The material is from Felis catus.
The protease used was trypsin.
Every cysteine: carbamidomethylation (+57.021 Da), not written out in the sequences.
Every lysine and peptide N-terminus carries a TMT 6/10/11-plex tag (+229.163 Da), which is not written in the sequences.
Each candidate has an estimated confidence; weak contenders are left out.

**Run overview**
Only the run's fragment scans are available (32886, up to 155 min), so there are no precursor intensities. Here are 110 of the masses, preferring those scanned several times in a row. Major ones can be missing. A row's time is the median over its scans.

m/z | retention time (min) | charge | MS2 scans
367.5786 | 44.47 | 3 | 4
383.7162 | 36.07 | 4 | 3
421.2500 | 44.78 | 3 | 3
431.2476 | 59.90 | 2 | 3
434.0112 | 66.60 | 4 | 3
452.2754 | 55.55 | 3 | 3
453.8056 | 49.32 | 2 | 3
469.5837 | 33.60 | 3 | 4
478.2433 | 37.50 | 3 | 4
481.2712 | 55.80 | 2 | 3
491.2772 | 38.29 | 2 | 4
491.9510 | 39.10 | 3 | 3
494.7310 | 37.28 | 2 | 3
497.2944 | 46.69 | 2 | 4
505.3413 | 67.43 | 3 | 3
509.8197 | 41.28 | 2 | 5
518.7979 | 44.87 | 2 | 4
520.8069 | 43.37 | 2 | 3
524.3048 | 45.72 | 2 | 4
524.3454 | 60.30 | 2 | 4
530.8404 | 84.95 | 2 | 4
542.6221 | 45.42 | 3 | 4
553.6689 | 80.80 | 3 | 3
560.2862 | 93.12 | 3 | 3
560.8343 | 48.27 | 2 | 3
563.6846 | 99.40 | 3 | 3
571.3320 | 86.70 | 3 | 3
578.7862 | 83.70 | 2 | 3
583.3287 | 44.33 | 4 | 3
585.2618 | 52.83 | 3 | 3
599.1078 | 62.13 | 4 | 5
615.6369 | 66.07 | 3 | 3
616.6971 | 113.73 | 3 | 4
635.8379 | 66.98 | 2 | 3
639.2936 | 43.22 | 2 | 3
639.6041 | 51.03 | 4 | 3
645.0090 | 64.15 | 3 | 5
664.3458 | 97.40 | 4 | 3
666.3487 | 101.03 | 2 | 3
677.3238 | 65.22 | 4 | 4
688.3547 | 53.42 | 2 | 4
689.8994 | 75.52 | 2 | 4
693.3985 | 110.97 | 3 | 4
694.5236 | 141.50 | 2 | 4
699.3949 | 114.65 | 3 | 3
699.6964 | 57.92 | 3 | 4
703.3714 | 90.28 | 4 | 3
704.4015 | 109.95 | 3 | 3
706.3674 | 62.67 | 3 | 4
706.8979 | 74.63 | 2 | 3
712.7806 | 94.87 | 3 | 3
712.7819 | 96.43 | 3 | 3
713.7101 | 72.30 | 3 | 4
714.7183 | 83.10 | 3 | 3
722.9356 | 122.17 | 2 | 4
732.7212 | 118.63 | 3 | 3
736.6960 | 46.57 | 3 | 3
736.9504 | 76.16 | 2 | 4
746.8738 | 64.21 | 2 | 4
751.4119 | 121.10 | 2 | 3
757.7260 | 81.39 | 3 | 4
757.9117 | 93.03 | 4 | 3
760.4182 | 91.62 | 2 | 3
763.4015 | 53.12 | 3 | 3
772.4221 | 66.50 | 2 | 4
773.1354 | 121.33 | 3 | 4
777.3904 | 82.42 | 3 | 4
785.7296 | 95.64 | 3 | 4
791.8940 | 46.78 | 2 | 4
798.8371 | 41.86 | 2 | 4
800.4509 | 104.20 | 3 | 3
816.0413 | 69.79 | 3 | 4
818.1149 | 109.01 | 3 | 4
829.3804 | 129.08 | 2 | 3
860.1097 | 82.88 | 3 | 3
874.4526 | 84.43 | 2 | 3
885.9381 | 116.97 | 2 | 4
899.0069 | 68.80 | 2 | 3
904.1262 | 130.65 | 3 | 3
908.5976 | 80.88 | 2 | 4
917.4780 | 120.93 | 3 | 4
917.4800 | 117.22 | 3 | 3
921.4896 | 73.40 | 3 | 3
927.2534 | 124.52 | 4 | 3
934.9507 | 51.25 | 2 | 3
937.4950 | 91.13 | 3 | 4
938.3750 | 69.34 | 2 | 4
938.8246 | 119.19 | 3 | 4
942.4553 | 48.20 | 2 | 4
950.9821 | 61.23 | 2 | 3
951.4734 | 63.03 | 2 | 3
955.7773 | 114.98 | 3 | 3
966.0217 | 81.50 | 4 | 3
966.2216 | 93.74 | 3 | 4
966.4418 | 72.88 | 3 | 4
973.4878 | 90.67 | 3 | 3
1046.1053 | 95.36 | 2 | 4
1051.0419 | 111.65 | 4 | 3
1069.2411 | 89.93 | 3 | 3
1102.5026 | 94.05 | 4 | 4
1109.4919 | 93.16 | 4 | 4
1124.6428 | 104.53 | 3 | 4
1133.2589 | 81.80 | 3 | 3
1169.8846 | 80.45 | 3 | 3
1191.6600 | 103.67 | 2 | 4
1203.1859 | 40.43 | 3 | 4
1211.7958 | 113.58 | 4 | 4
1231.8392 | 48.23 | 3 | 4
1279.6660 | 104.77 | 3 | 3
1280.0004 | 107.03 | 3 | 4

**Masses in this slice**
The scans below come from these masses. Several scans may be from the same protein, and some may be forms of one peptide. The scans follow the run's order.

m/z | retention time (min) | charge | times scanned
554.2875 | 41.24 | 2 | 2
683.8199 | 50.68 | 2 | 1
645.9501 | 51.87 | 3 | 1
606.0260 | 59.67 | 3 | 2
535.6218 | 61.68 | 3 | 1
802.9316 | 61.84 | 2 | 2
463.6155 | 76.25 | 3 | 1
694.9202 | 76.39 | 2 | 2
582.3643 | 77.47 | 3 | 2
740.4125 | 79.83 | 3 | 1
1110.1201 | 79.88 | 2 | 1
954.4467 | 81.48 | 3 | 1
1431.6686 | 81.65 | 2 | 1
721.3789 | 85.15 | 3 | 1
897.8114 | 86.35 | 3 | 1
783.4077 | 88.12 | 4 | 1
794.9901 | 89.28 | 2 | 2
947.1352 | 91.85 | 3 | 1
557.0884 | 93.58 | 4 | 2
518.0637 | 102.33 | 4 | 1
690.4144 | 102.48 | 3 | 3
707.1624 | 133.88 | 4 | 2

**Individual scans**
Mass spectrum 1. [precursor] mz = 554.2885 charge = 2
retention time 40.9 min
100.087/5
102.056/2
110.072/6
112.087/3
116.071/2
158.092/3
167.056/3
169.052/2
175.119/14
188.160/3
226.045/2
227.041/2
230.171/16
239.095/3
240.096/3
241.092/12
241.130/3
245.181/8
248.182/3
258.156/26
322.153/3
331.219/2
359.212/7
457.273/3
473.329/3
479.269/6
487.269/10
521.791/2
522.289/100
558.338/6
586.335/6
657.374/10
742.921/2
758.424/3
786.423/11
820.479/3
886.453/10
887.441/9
Top candidate: EQVAEM[+15.9949]R
Chance of being right: 99%
Could also be: -
Peaks accounted for: 175.119 y1, 322.153 y2, 359.212 b1, 487.269 b2, 586.335 b3, 657.374 b4, 786.423 b5, 158.092 y1-NH3, 258.156 y2-CH4SO, 331.219 a1, 558.338 a3, 758.424 a5, 522.289 precursor-CH4SO 2+, 102.056 immonium E, 112.087 immonium R-NH3, 230.171 cleaved tag

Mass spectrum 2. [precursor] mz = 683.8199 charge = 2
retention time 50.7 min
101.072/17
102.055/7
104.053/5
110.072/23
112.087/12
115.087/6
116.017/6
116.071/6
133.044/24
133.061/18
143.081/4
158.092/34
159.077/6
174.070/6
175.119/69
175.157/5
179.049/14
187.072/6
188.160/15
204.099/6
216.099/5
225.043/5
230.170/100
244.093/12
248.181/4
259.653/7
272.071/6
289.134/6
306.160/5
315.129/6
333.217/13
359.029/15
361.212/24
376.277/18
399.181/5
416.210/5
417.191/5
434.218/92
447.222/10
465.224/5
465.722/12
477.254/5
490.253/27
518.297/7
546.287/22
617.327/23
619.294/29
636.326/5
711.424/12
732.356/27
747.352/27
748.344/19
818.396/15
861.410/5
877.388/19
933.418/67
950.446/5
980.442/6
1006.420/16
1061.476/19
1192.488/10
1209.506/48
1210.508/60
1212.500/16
Top candidate: MEEQADQMR
Chance of being right: 99%
Could also be: -
Peaks accounted for: 175.119 y1, 306.160 y2, 434.218 y3, 748.344 y6, 877.388 y7, 1006.420 y8, 361.212 b1, 490.253 b2, 619.294 b3, 747.352 b4, 818.396 b5, 933.418 b6, 1061.476 b7, 158.092 y1-NH3, 289.134 y2-NH3, 416.210 y3-H2O, 417.191 y3-NH3, 333.217 a1, 159.077 int. AD-CO, 187.072 int. AD, 216.099 int. DQ-CO, 244.093 int. DQ, 315.129 int. QAD, 101.072 immonium Q, 102.055 immonium E, 104.053 immonium M, 112.087 immonium R-NH3, 230.170 cleaved tag

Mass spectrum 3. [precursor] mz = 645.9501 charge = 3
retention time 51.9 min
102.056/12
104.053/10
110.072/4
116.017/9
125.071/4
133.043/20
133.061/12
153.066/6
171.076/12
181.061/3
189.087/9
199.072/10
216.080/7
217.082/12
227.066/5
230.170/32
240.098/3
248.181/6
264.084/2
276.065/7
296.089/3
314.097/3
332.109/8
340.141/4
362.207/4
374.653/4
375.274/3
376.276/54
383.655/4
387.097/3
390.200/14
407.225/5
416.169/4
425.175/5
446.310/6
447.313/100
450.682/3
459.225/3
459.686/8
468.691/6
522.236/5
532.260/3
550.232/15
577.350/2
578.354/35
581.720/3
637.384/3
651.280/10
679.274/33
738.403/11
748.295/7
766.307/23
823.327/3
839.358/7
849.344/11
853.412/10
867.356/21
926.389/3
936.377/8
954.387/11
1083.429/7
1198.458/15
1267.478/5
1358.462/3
Top candidate: CCESTSEDCMAK
Chance of being right: 99%
Could also be: -
Peaks accounted for: 376.276 y1, 447.313 y2, 578.354 y3, 853.412 y5, 390.200 b1, 550.232 b2, 679.274 b3, 766.307 b4, 867.356 b5, 954.387 b6, 1083.429 b7, 1198.458 b8, 748.295 b4-H2O, 849.344 b5-H2O, 936.377 b6-H2O, 362.207 a1, 522.236 a2, 651.280 a3, 839.358 a5, 926.389 a6, 171.076 int. ST-H2O, 189.087 int. ST, 199.072 int. ES-H2O, 217.082 int. ES, 276.065 int. DC, 314.097 int. SED-H2O, 332.109 int. SED, 102.056 immonium E, 104.053 immonium M, 133.043 immonium C(cam), 230.170 cleaved tag

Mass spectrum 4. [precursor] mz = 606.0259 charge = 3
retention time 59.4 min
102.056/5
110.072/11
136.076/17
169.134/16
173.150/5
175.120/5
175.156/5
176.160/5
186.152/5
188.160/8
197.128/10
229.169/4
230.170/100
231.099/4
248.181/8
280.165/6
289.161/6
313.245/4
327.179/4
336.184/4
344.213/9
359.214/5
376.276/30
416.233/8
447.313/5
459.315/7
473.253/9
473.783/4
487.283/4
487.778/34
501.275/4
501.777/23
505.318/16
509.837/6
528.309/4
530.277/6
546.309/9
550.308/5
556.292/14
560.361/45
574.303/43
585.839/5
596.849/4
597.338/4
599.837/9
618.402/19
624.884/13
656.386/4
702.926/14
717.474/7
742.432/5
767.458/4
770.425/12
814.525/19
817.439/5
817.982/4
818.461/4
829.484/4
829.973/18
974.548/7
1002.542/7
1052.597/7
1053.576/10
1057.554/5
Top candidate: no confident match

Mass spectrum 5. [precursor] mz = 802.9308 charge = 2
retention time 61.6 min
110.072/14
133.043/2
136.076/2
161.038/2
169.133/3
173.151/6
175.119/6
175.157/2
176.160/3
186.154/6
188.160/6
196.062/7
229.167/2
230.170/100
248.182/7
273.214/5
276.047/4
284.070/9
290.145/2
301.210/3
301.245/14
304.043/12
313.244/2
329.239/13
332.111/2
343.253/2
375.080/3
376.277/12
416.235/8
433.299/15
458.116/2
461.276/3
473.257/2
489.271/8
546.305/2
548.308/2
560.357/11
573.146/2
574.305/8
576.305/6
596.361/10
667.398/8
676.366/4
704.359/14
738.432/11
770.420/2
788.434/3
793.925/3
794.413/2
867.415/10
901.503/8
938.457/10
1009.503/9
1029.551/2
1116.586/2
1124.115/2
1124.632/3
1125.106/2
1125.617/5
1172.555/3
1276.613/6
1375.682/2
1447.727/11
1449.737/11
Top candidate: VCSQYAAYGK
Chance of being right: 99%
Could also be: -
Peaks accounted for: 376.277 y1, 433.299 y2, 596.361 y3, 667.398 y4, 738.432 y5, 901.503 y6, 1029.551 y7, 1116.586 y8, 1276.613 y9, 329.239 b1, 489.271 b2, 576.305 b3, 704.359 b4, 867.415 b5, 938.457 b6, 1009.503 b7, 1172.555 b8, 301.245 a1, 461.276 a2, 548.308 a3, 676.366 a4, 793.925 precursor-H2O 2+, 794.413 precursor-NH3 2+, 133.043 immonium C(cam), 136.076 immonium Y, 230.170 cleaved tag

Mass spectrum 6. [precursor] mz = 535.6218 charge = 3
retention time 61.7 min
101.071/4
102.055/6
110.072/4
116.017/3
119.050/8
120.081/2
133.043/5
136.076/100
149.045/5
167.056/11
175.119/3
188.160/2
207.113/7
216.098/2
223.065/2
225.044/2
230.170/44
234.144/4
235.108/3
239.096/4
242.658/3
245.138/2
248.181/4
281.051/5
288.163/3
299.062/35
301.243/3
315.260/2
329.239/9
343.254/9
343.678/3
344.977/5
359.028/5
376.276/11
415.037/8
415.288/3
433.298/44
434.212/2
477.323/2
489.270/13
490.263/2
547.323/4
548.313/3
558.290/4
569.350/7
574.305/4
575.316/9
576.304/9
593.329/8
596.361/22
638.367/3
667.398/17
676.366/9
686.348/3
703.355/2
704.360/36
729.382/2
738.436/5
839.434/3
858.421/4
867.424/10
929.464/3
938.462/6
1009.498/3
Same neutral mass as scan 5, in a different charge state and at about the same time. Shared peaks include scan 5's b5, b6, b7, y1, y2, y3, y4 and y5.
Top candidate: VCSQYAAYGK
Chance of being right: 99%
Could also be: -
Peaks accounted for: 376.276 y1, 433.298 y2, 596.361 y3, 667.398 y4, 738.436 y5, 329.239 b1, 489.270 b2, 576.304 b3, 704.360 b4, 867.424 b5, 938.462 b6, 1009.498 b7, 415.288 y2-H2O, 558.290 b3-H2O, 686.348 b4-H2O, 301.243 a1, 676.366 a4, 839.434 a5, 207.113 int. YA-CO, 216.098 int. SQ, 235.108 int. YA, 101.071 immonium Q, 133.043 immonium C(cam), 136.076 immonium Y, 230.170 cleaved tag

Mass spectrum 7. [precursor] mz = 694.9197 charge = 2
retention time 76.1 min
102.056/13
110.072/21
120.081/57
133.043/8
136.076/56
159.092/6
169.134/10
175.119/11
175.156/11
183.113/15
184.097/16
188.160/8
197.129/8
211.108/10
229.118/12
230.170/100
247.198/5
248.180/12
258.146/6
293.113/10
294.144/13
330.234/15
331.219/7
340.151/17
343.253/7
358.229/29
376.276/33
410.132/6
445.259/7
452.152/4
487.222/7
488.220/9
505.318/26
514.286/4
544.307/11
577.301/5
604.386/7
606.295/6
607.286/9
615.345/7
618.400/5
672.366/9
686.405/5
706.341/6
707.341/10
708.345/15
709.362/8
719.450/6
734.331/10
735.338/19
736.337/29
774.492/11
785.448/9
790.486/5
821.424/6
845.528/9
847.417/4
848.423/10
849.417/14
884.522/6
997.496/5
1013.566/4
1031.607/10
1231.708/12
Top candidate: QWAGLVEK
Chance of being right: 99%
Could also be: -
Peaks accounted for: 376.276 y1, 505.318 y2, 604.386 y3, 774.492 y5, 845.528 y6, 1031.607 y7, 358.229 b1, 544.307 b2, 615.345 b3, 672.366 b4, 785.448 b5, 884.522 b6, 1013.566 b7, 330.234 a1, 686.405 precursor-NH3 2+, 102.056 immonium E, 159.092 immonium W, 230.170 cleaved tag

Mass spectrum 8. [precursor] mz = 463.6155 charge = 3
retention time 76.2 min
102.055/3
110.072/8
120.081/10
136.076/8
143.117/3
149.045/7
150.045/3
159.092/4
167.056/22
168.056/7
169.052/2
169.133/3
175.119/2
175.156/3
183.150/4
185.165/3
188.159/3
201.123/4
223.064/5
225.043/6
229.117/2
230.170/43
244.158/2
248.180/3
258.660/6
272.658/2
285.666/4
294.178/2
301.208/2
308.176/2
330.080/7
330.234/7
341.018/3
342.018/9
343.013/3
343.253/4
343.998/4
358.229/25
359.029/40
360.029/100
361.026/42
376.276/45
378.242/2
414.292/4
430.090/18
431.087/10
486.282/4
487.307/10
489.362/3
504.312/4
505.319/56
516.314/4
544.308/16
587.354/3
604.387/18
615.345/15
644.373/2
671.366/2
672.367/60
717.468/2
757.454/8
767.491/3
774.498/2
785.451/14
Same neutral mass as scan 7, at another charge and at about the same time. The peaks in common include that scan's b2, b3, b4, b5, y1, y2, y3 and y5.
Top candidate: QWAGLVEK
Chance of being right: 99%
Could also be: -
Peaks accounted for: 376.276 y1, 505.319 y2, 604.387 y3, 717.468 y4, 774.498 y5, 516.314 y7 2+, 358.229 b1, 544.308 b2, 615.345 b3, 672.367 b4, 785.451 b5, 487.307 y2-H2O, 244.158 y2-H2O 2+, 330.234 a1, 587.354 a3, 644.373 a4, 757.454 a5, 201.123 int. VE-CO, 229.117 int. VE, 102.055 immonium E, 159.092 immonium W, 230.170 cleaved tag

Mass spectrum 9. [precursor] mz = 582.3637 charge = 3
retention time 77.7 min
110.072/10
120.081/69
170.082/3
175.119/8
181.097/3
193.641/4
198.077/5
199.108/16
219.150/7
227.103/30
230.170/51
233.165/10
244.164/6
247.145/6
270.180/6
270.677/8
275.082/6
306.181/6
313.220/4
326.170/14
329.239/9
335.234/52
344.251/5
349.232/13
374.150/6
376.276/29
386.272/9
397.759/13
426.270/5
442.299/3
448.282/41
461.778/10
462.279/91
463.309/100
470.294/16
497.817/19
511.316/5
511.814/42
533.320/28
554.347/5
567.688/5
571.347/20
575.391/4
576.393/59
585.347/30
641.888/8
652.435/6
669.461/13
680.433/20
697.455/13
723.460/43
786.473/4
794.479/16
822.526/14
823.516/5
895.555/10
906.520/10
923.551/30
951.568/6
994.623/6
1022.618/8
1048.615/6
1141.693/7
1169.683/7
Top candidate: RTPLPEVFLSK
Chance of being right: 99%
Could also be: -
Peaks accounted for: 376.276 y1, 463.309 y2, 576.393 y3, 723.460 y4, 822.526 y5, 951.568 y6, 1048.615 y7, 386.272 b1, 193.641 b1 2+, 244.164 b2 2+, 697.455 b4, 349.232 b4 2+, 397.759 b5 2+, 923.551 b6, 462.279 b6 2+, 1022.618 b7, 511.814 b7 2+, 1169.683 b8, 585.347 b8 2+, 641.888 b9 2+, 470.294 b2-NH3, 680.433 b4-NH3, 906.520 b6-NH3, 669.461 a4, 895.555 a6, 994.623 a7, 1141.693 a8, 181.097 int. TP-H2O, 199.108 int. TP, 219.150 int. VF-CO, 227.103 int. PE, 247.145 int. VF, 326.170 int. PEV, 120.081 immonium F, 230.170 cleaved tag

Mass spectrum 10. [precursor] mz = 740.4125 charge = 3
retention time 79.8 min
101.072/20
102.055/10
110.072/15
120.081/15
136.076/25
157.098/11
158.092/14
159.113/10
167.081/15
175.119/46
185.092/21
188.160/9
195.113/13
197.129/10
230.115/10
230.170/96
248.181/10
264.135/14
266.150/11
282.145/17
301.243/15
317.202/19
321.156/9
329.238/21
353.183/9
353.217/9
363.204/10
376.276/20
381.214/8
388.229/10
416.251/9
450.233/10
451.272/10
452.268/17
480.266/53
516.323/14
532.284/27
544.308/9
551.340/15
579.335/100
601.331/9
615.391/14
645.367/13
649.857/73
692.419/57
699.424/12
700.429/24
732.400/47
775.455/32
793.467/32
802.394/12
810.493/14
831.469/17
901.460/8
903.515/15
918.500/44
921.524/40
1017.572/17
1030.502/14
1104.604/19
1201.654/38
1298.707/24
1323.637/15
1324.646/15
Top candidate: SYVLTQPPSVSVSLGQTAR
Chance of being right: 99%
Could also be: -
Peaks accounted for: 175.119 y1, 532.284 y5, 645.367 y6, 732.400 y7, 831.469 y8, 918.500 y9, 1017.572 y10, 1104.604 y11, 1201.654 y12, 601.331 y12 2+, 1298.707 y13, 649.857 y13 2+, 317.202 b1, 480.266 b2, 579.335 b3, 692.419 b4, 793.467 b5, 921.524 b6, 158.092 y1-NH3, 775.455 b5-H2O, 903.515 b6-H2O, 452.268 a2, 551.340 a3, 157.098 int. PS-CO, 167.081 int. PS-H2O, 185.092 int. PS, 195.113 int. PP, 230.115 int. TQ, 264.135 int. PPS-H2O, 282.145 int. PPS, 381.214 int. PPSV, 101.072 immonium Q, 136.076 immonium Y, 230.170 cleaved tag

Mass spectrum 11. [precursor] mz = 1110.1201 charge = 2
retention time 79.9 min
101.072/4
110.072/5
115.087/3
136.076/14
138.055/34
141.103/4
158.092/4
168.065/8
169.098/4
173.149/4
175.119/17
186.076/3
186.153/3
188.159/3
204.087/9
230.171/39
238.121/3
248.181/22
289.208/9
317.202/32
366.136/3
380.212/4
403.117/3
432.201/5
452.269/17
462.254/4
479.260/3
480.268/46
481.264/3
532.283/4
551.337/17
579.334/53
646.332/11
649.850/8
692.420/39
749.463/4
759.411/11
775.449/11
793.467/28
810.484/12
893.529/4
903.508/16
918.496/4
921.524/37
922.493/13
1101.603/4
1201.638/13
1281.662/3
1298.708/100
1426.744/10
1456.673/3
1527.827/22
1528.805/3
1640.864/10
The same neutral mass as scan 10, in a different charge state and at about the same time. Recurring here: scan 10's b5, b6, y1, y5, y9, y12, y13 and y13 2+.
Top candidate: SYVLTQPPSVSVSLGQTAR
Chance of being right: 99%
Could also be: -
Peaks accounted for: 175.119 y1, 532.283 y5, 918.496 y9, 1201.638 y12, 1298.708 y13, 649.850 y13 2+, 1527.827 y15, 317.202 b1, 480.268 b2, 579.334 b3, 692.420 b4, 793.467 b5, 921.524 b6, 158.092 y1-NH3, 1281.662 y13-NH3, 462.254 b2-H2O, 775.449 b5-H2O, 903.508 b6-H2O, 289.208 a1, 452.269 a2, 551.337 a3, 893.529 a6, 1101.603 precursor-NH3 2+, 101.072 immonium Q, 136.076 immonium Y, 230.171 cleaved tag

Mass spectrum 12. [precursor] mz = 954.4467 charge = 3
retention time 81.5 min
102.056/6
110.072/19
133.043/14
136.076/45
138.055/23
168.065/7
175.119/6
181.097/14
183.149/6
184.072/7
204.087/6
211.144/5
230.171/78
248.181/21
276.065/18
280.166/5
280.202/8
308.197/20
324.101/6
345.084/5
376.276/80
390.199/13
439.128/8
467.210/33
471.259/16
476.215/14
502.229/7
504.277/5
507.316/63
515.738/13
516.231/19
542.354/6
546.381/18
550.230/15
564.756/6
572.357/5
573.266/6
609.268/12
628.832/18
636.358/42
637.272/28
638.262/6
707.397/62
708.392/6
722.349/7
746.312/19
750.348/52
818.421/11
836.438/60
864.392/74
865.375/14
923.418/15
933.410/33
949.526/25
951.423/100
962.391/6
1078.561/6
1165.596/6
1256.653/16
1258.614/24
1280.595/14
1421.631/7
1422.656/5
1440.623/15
Top candidate: CCSINSPPLYCDSEIEAEMK
Chance of being right: 99%
Could also be: -
Peaks accounted for: 376.276 y1, 507.316 y2, 636.358 y3, 707.397 y4, 836.438 y5, 949.526 y6, 1078.561 y7, 1165.596 y8, 390.199 b1, 550.230 b2, 750.348 b4, 864.392 b5, 951.423 b6, 1258.614 b9, 818.421 y5-H2O, 1422.656 y10-H2O, 933.410 b6-H2O, 609.268 a3, 722.349 a4, 183.149 int. PL-CO, 211.144 int. PL, 276.065 int. CD, 308.197 int. PPL, 324.101 int. YC, 439.128 int. YCD, 471.259 int. PPLY, 102.056 immonium E, 133.043 immonium C(cam), 136.076 immonium Y, 230.171 cleaved tag

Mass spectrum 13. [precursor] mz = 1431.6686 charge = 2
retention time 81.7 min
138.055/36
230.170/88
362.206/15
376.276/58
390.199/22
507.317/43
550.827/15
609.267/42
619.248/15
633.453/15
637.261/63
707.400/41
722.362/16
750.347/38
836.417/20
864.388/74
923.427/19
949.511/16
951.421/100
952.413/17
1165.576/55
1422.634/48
Top candidate: CCSINSPPLYCDSEIEAEMK isolated at M+1
Chance of being right: 99%
Could also be: -
Peaks accounted for: 376.276 y1, 507.317 y2, 707.400 y4, 949.511 y6, 1165.576 y8, 390.199 b1, 637.261 b3, 750.347 b4, 864.388 b5, 951.421 b6, 619.248 b3-H2O, 362.206 a1, 609.267 a3, 923.427 a6, 1422.634 precursor-NH3 2+, 230.170 cleaved tag

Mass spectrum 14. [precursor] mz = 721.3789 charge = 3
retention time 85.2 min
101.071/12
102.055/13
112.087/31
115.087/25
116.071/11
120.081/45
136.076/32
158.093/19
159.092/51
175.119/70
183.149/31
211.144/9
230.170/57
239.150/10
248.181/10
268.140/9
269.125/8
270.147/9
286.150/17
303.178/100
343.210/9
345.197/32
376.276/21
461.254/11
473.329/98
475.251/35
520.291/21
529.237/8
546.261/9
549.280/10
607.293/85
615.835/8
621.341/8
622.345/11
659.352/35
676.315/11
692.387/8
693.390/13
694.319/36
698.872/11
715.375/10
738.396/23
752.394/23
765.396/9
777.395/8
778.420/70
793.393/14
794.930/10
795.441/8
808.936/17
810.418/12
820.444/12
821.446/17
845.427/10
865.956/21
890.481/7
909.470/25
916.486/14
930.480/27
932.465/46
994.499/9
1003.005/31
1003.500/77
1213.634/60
Top candidate: DFDSVRPVATWLNEQR
Chance of being right: 75%
Could also be: -
Peaks accounted for: 175.119 y1, 303.178 y2, 546.261 y4, 659.352 y5, 845.427 y6, 1213.634 y10, 778.420 y13 2+, 909.470 y15 2+, 345.197 b1, 607.293 b3, 694.319 b4, 793.393 b5, 475.251 b6 2+, 752.394 b11 2+, 808.936 b12 2+, 865.956 b13 2+, 930.480 b14 2+, 994.499 b15 2+, 158.093 y1-NH3, 286.150 y2-NH3, 529.237 y4-NH3, 676.315 b4-H2O, 932.465 b6-NH3, 765.396 a5, 715.375 precursor-H2O 3+, 343.210 int. SVR, 101.071 immonium Q, 102.055 immonium E, 112.087 immonium R-NH3, 120.081 immonium F, 159.092 immonium W, 230.170 cleaved tag

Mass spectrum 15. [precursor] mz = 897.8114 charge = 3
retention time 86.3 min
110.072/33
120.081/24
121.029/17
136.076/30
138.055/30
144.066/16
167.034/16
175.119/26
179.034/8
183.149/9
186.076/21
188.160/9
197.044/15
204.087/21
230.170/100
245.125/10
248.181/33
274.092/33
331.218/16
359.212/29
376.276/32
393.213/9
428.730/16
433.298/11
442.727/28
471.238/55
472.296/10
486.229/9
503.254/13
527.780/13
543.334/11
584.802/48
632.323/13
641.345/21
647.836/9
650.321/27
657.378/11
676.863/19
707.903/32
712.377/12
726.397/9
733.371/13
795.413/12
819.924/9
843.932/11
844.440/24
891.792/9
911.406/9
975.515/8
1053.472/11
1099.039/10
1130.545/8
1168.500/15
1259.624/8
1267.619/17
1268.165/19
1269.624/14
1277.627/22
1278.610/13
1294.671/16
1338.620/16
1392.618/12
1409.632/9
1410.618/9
Top candidate: ELANLGKDDFTSLSMVSYSR
Chance of being right: 90%
Could also be: -
Peaks accounted for: 175.119 y1, 1130.545 y10, 1277.627 y11, 359.212 b1, 472.296 b2, 543.334 b3, 657.378 b4, 707.903 b9 2+, 245.125 y2-NH3, 1259.624 y11-H2O, 331.218 a1, 891.792 precursor-H2O 3+, 120.081 immonium F, 136.076 immonium Y, 230.170 cleaved tag

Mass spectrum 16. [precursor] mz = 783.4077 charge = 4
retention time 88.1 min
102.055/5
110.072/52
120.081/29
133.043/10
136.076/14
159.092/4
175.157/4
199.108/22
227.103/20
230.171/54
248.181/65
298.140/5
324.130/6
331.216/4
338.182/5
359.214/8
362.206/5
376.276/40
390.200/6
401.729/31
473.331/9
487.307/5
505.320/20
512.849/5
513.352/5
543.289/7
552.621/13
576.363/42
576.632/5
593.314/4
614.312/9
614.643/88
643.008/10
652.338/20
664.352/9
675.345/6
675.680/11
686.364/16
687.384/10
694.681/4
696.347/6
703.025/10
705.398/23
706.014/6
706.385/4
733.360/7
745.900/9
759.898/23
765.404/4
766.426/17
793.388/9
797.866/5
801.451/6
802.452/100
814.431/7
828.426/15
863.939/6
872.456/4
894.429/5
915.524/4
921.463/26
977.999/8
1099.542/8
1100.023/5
Top candidate: unassigned

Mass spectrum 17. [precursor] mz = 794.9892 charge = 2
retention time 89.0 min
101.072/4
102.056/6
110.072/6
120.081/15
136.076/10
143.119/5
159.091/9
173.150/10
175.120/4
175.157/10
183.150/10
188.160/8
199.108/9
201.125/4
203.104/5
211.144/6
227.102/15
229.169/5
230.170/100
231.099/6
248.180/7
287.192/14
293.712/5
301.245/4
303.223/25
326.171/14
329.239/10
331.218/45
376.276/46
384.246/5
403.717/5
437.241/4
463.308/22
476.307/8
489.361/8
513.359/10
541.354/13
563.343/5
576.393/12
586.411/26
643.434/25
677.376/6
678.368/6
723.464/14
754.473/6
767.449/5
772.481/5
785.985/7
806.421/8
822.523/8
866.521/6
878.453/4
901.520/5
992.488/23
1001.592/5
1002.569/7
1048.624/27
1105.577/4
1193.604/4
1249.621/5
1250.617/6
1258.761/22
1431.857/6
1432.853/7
Against scan 9, the neutral mass is about 156.11 Da lighter. Shared peaks include that scan's y1, y2, y3, y4, y5 and y7. Moved by the same mass: scan 9's b4 to 541.354 (b3 here), b6 to 767.449 (b5 here), b7 to 866.521 (b6 here).
Top candidate: TPLPEVFLSK
Chance of being right: 99%
Could also be: -
Peaks accounted for: 376.276 y1, 463.308 y2, 576.393 y3, 723.464 y4, 822.523 y5, 1048.624 y7, 1258.761 y9, 331.218 b1, 541.354 b3, 767.449 b5, 866.521 b6, 303.223 a1, 513.359 a3, 785.985 precursor-H2O 2+, 326.171 int. PEV, 437.241 int. PLPE, 102.056 immonium E, 120.081 immonium F, 230.170 cleaved tag

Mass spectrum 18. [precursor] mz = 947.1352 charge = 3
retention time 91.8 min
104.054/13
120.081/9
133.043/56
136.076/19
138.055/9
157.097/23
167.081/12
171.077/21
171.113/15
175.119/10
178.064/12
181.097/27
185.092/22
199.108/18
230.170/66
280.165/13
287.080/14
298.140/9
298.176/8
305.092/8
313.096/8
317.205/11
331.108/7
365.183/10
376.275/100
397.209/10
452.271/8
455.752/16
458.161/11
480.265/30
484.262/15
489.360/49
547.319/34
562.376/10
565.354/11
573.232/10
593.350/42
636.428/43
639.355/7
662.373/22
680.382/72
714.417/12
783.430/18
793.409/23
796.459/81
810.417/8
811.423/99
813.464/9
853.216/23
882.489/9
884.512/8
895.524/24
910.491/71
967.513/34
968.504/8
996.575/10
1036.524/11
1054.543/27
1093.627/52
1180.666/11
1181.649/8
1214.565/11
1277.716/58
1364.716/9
Top candidate: SYLSMVGSCCTSPSPTVCFLK
Chance of being right: 99%
Could also be: -
Peaks accounted for: 376.275 y1, 489.360 y2, 636.428 y3, 796.459 y4, 895.524 y5, 996.575 y6, 1093.627 y7, 547.319 y7 2+, 1180.666 y8, 1277.716 y9, 639.355 y9 2+, 317.205 b1, 480.265 b2, 593.350 b3, 680.382 b4, 811.423 b5, 910.491 b6, 967.513 b7, 1054.543 b8, 1214.565 b9, 662.373 b4-H2O, 793.409 b5-H2O, 452.271 a2, 565.354 a3, 783.430 a5, 157.097 int. VG, 167.081 int. SP-H2O, 171.113 int. PT-CO, 181.097 int. PT-H2O, 185.092 int. SP, 199.108 int. PT, 280.165 int. PTV-H2O, 287.080 int. GSC-H2O, 298.176 int. PTV, 305.092 int. GSC, 104.054 immonium M, 120.081 immonium F, 133.043 immonium C(cam), 136.076 immonium Y, 230.170 cleaved tag

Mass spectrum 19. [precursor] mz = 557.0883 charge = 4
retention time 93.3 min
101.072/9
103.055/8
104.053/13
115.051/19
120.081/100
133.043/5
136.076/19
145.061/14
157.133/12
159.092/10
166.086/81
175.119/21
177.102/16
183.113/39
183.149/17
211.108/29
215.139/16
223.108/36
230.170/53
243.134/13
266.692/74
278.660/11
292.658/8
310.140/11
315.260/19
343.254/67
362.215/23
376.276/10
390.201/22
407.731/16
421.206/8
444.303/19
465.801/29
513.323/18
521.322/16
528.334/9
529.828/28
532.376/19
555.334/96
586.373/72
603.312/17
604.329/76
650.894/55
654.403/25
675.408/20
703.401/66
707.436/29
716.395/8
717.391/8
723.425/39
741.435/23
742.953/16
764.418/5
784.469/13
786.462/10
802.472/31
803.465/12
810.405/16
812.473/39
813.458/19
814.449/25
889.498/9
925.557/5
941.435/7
Top candidate: LPDVSALELQGLIDKR
Chance of being right: 99%
Could also be: -
Peaks accounted for: 175.119 y1, 532.376 y2, 266.692 y2 2+, 465.801 y6 2+, 529.828 y7 2+, 586.373 y8 2+, 650.894 y9 2+, 707.436 y10 2+, 742.953 y11 2+, 786.462 y12 2+, 343.254 b1, 555.334 b3, 654.403 b4, 741.435 b5, 812.473 b6, 925.557 b7, 521.322 y7-NH3 2+, 723.425 b5-H2O, 315.260 a1, 215.139 int. LE-CO, 243.134 int. LE, 101.072 immonium Q, 230.170 cleaved tag

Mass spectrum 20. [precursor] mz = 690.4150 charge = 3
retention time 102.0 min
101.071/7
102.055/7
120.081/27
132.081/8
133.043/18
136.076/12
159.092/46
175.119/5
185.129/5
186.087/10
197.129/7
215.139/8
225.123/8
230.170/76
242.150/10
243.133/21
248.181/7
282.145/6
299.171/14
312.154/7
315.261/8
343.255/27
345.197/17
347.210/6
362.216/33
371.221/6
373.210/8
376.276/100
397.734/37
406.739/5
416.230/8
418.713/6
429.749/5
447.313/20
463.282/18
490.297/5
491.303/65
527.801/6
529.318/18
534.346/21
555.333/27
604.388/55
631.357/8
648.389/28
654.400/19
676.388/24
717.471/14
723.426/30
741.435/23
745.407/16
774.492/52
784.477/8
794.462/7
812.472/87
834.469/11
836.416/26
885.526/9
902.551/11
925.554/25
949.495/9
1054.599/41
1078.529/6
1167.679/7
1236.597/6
Relative to scan 19, this peptide measures about 156.10 Da lighter. Shared peaks include scan 19's b1, b3, b4, b5, b6 and b7. Moved by the same mass: scan 19's y2 to 376.276 (y1 here).
Top candidate: LPDVSALELQGLIDK
Chance of being right: 99%
Could also be: -
Peaks accounted for: 376.276 y1, 491.303 y2, 604.388 y3, 717.471 y4, 774.492 y5, 902.551 y6, 343.255 b1, 555.333 b3, 654.400 b4, 741.435 b5, 812.472 b6, 925.554 b7, 1054.599 b8, 1167.679 b9, 885.526 y6-NH3, 723.426 b5-H2O, 794.462 b6-H2O, 315.261 a1, 784.477 a6, 185.129 int. AL, 186.087 int. QG, 215.139 int. LE-CO, 225.123 int. LE-H2O, 242.150 int. LQ, 243.133 int. LE, 299.171 int. LQG, 312.154 int. PDV, 101.071 immonium Q, 102.055 immonium E, 230.170 cleaved tag

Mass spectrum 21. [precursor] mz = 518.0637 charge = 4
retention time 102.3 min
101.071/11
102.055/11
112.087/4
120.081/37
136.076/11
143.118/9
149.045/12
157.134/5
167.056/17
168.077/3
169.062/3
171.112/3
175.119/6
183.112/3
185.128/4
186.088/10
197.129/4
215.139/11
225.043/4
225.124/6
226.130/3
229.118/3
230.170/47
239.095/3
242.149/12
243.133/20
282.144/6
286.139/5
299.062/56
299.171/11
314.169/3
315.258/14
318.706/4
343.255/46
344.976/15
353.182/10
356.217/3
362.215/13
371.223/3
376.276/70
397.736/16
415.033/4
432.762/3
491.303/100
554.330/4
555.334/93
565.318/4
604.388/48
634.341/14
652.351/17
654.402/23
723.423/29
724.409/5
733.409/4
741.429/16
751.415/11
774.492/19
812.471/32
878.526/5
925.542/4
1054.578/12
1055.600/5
Same neutral mass as scan 20, in a different charge state and at about the same time. The peaks in common include scan 20's b3, b4, b5, b6, y1, y2, y3 and y5.
Top candidate: LPDVSALELQGLIDK
Chance of being right: 99%
Could also be: -
Peaks accounted for: 376.276 y1, 491.303 y2, 604.388 y3, 774.492 y5, 343.255 b1, 555.334 b3, 654.402 b4, 741.429 b5, 812.471 b6, 723.423 b5-H2O, 315.258 a1, 143.118 int. GL-CO, 157.134 int. AL-CO, 171.112 int. GL, 185.128 int. AL, 186.088 int. QG, 215.139 int. LE-CO, 225.124 int. LE-H2O, 229.118 int. ID, 242.149 int. LQ, 243.133 int. LE, 299.171 int. LQG, 314.169 int. ALE, 356.217 int. LEL, 101.071 immonium Q, 102.055 immonium E, 230.170 cleaved tag

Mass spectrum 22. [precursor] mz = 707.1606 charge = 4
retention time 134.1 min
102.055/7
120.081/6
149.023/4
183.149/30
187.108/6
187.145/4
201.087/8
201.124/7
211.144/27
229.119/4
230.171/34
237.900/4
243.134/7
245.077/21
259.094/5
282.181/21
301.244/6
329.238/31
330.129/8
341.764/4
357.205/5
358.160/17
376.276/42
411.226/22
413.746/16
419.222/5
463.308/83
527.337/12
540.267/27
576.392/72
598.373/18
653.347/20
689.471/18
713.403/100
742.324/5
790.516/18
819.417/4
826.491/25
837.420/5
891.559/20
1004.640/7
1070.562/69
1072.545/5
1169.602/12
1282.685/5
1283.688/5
Top candidate: VPTADLEDVLPLAEEITTILSK
Chance of being right: 99%
Could also be: -
Peaks accounted for: 376.276 y1, 463.308 y2, 576.392 y3, 689.471 y4, 790.516 y5, 891.559 y6, 1004.640 y7, 329.238 b1, 527.337 b3, 598.373 b4, 713.403 b5, 826.491 b6, 1070.562 b8, 1169.602 b9, 1282.685 b10, 301.244 a1, 183.149 int. LP-CO, 201.087 int. AE, 201.124 int. LS, 211.144 int. LP, 229.119 int. DL, 243.134 int. LE, 245.077 int. ED, 259.094 int. EE, 282.181 int. PLA, 330.129 int. AEE, 358.160 int. DLE, 411.226 int. PLAE, 540.267 int. PLAEE, 653.347 int. PLAEEI, 102.055 immonium E, 230.171 cleaved tag, 1283.688 b10 isotope

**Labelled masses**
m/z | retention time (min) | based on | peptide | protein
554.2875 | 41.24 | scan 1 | EQVAEM[+15.9949]R | NOP53
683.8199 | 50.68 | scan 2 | MEEQADQMR | NOP53
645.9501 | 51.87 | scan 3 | CCESTSEDCMAK | Vitamin D-binding protein (A0ABI7XRM3)
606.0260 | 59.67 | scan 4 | not assigned | -
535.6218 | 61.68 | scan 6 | VCSQYAAYGK | Vitamin D-binding protein (A0ABI7XRM3)
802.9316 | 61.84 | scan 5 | VCSQYAAYGK | Vitamin D-binding protein (A0ABI7XRM3)
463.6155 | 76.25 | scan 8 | QWAGLVEK | NOP53
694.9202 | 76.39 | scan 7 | QWAGLVEK | NOP53
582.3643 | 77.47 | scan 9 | RTPLPEVFLSK | Vitamin D-binding protein (A0ABI7XRM3)
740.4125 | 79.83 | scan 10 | SYVLTQPPSVSVSLGQTAR | Ig-like domain-containing protein (A0ABI7YVX6)
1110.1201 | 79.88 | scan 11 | SYVLTQPPSVSVSLGQTAR | Ig-like domain-containing protein (A0ABI7YVX6)
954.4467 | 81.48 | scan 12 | CCSINSPPLYCDSEIEAEMK | Vitamin D-binding protein (A0ABI7XRM3)
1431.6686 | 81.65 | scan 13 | CCSINSPPLYCDSEIEAEMK isolated at M+1 | Vitamin D-binding protein (A0ABI7XRM3)
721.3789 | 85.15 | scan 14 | DFDSVRPVATWLNEQR (uncertain) | -
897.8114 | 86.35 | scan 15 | ELANLGKDDFTSLSMVSYSR | Vitamin D-binding protein (A0ABI7XRM3)
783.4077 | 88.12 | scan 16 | not assigned | -
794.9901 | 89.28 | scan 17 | TPLPEVFLSK | Vitamin D-binding protein (A0ABI7XRM3)
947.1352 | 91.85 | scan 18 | SYLSMVGSCCTSPSPTVCFLK | Vitamin D-binding protein (A0ABI7XRM3)
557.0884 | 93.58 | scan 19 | LPDVSALELQGLIDKR | Vitamin D-binding protein (A0ABI7XRM3)
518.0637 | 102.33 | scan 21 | LPDVSALELQGLIDK | Vitamin D-binding protein (A0ABI7XRM3)
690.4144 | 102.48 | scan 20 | LPDVSALELQGLIDK | Vitamin D-binding protein (A0ABI7XRM3)
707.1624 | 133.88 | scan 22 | VPTADLEDVLPLAEEITTILSK | Vitamin D-binding protein (A0ABI7XRM3)

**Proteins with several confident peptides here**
- Scans 1, 2, 7 and 8: 3 peptides of Apolipoprotein E (NOP53, A0ABI7Y791). These scans cover residues 228-234, 237-245 and 269-276 of its 293 residues.
- Scans 3, 5, 6, 9, 12, 13, 15, 17, 18, 19, 20, 21 and 22: 10 peptides of Vitamin D-binding protein (GC, A0ABI7XRM3). These scans cover residues 31-50, 181-201, 219-228, 243-276, 353-363, 430-445 and 452-471 of its 474 residues.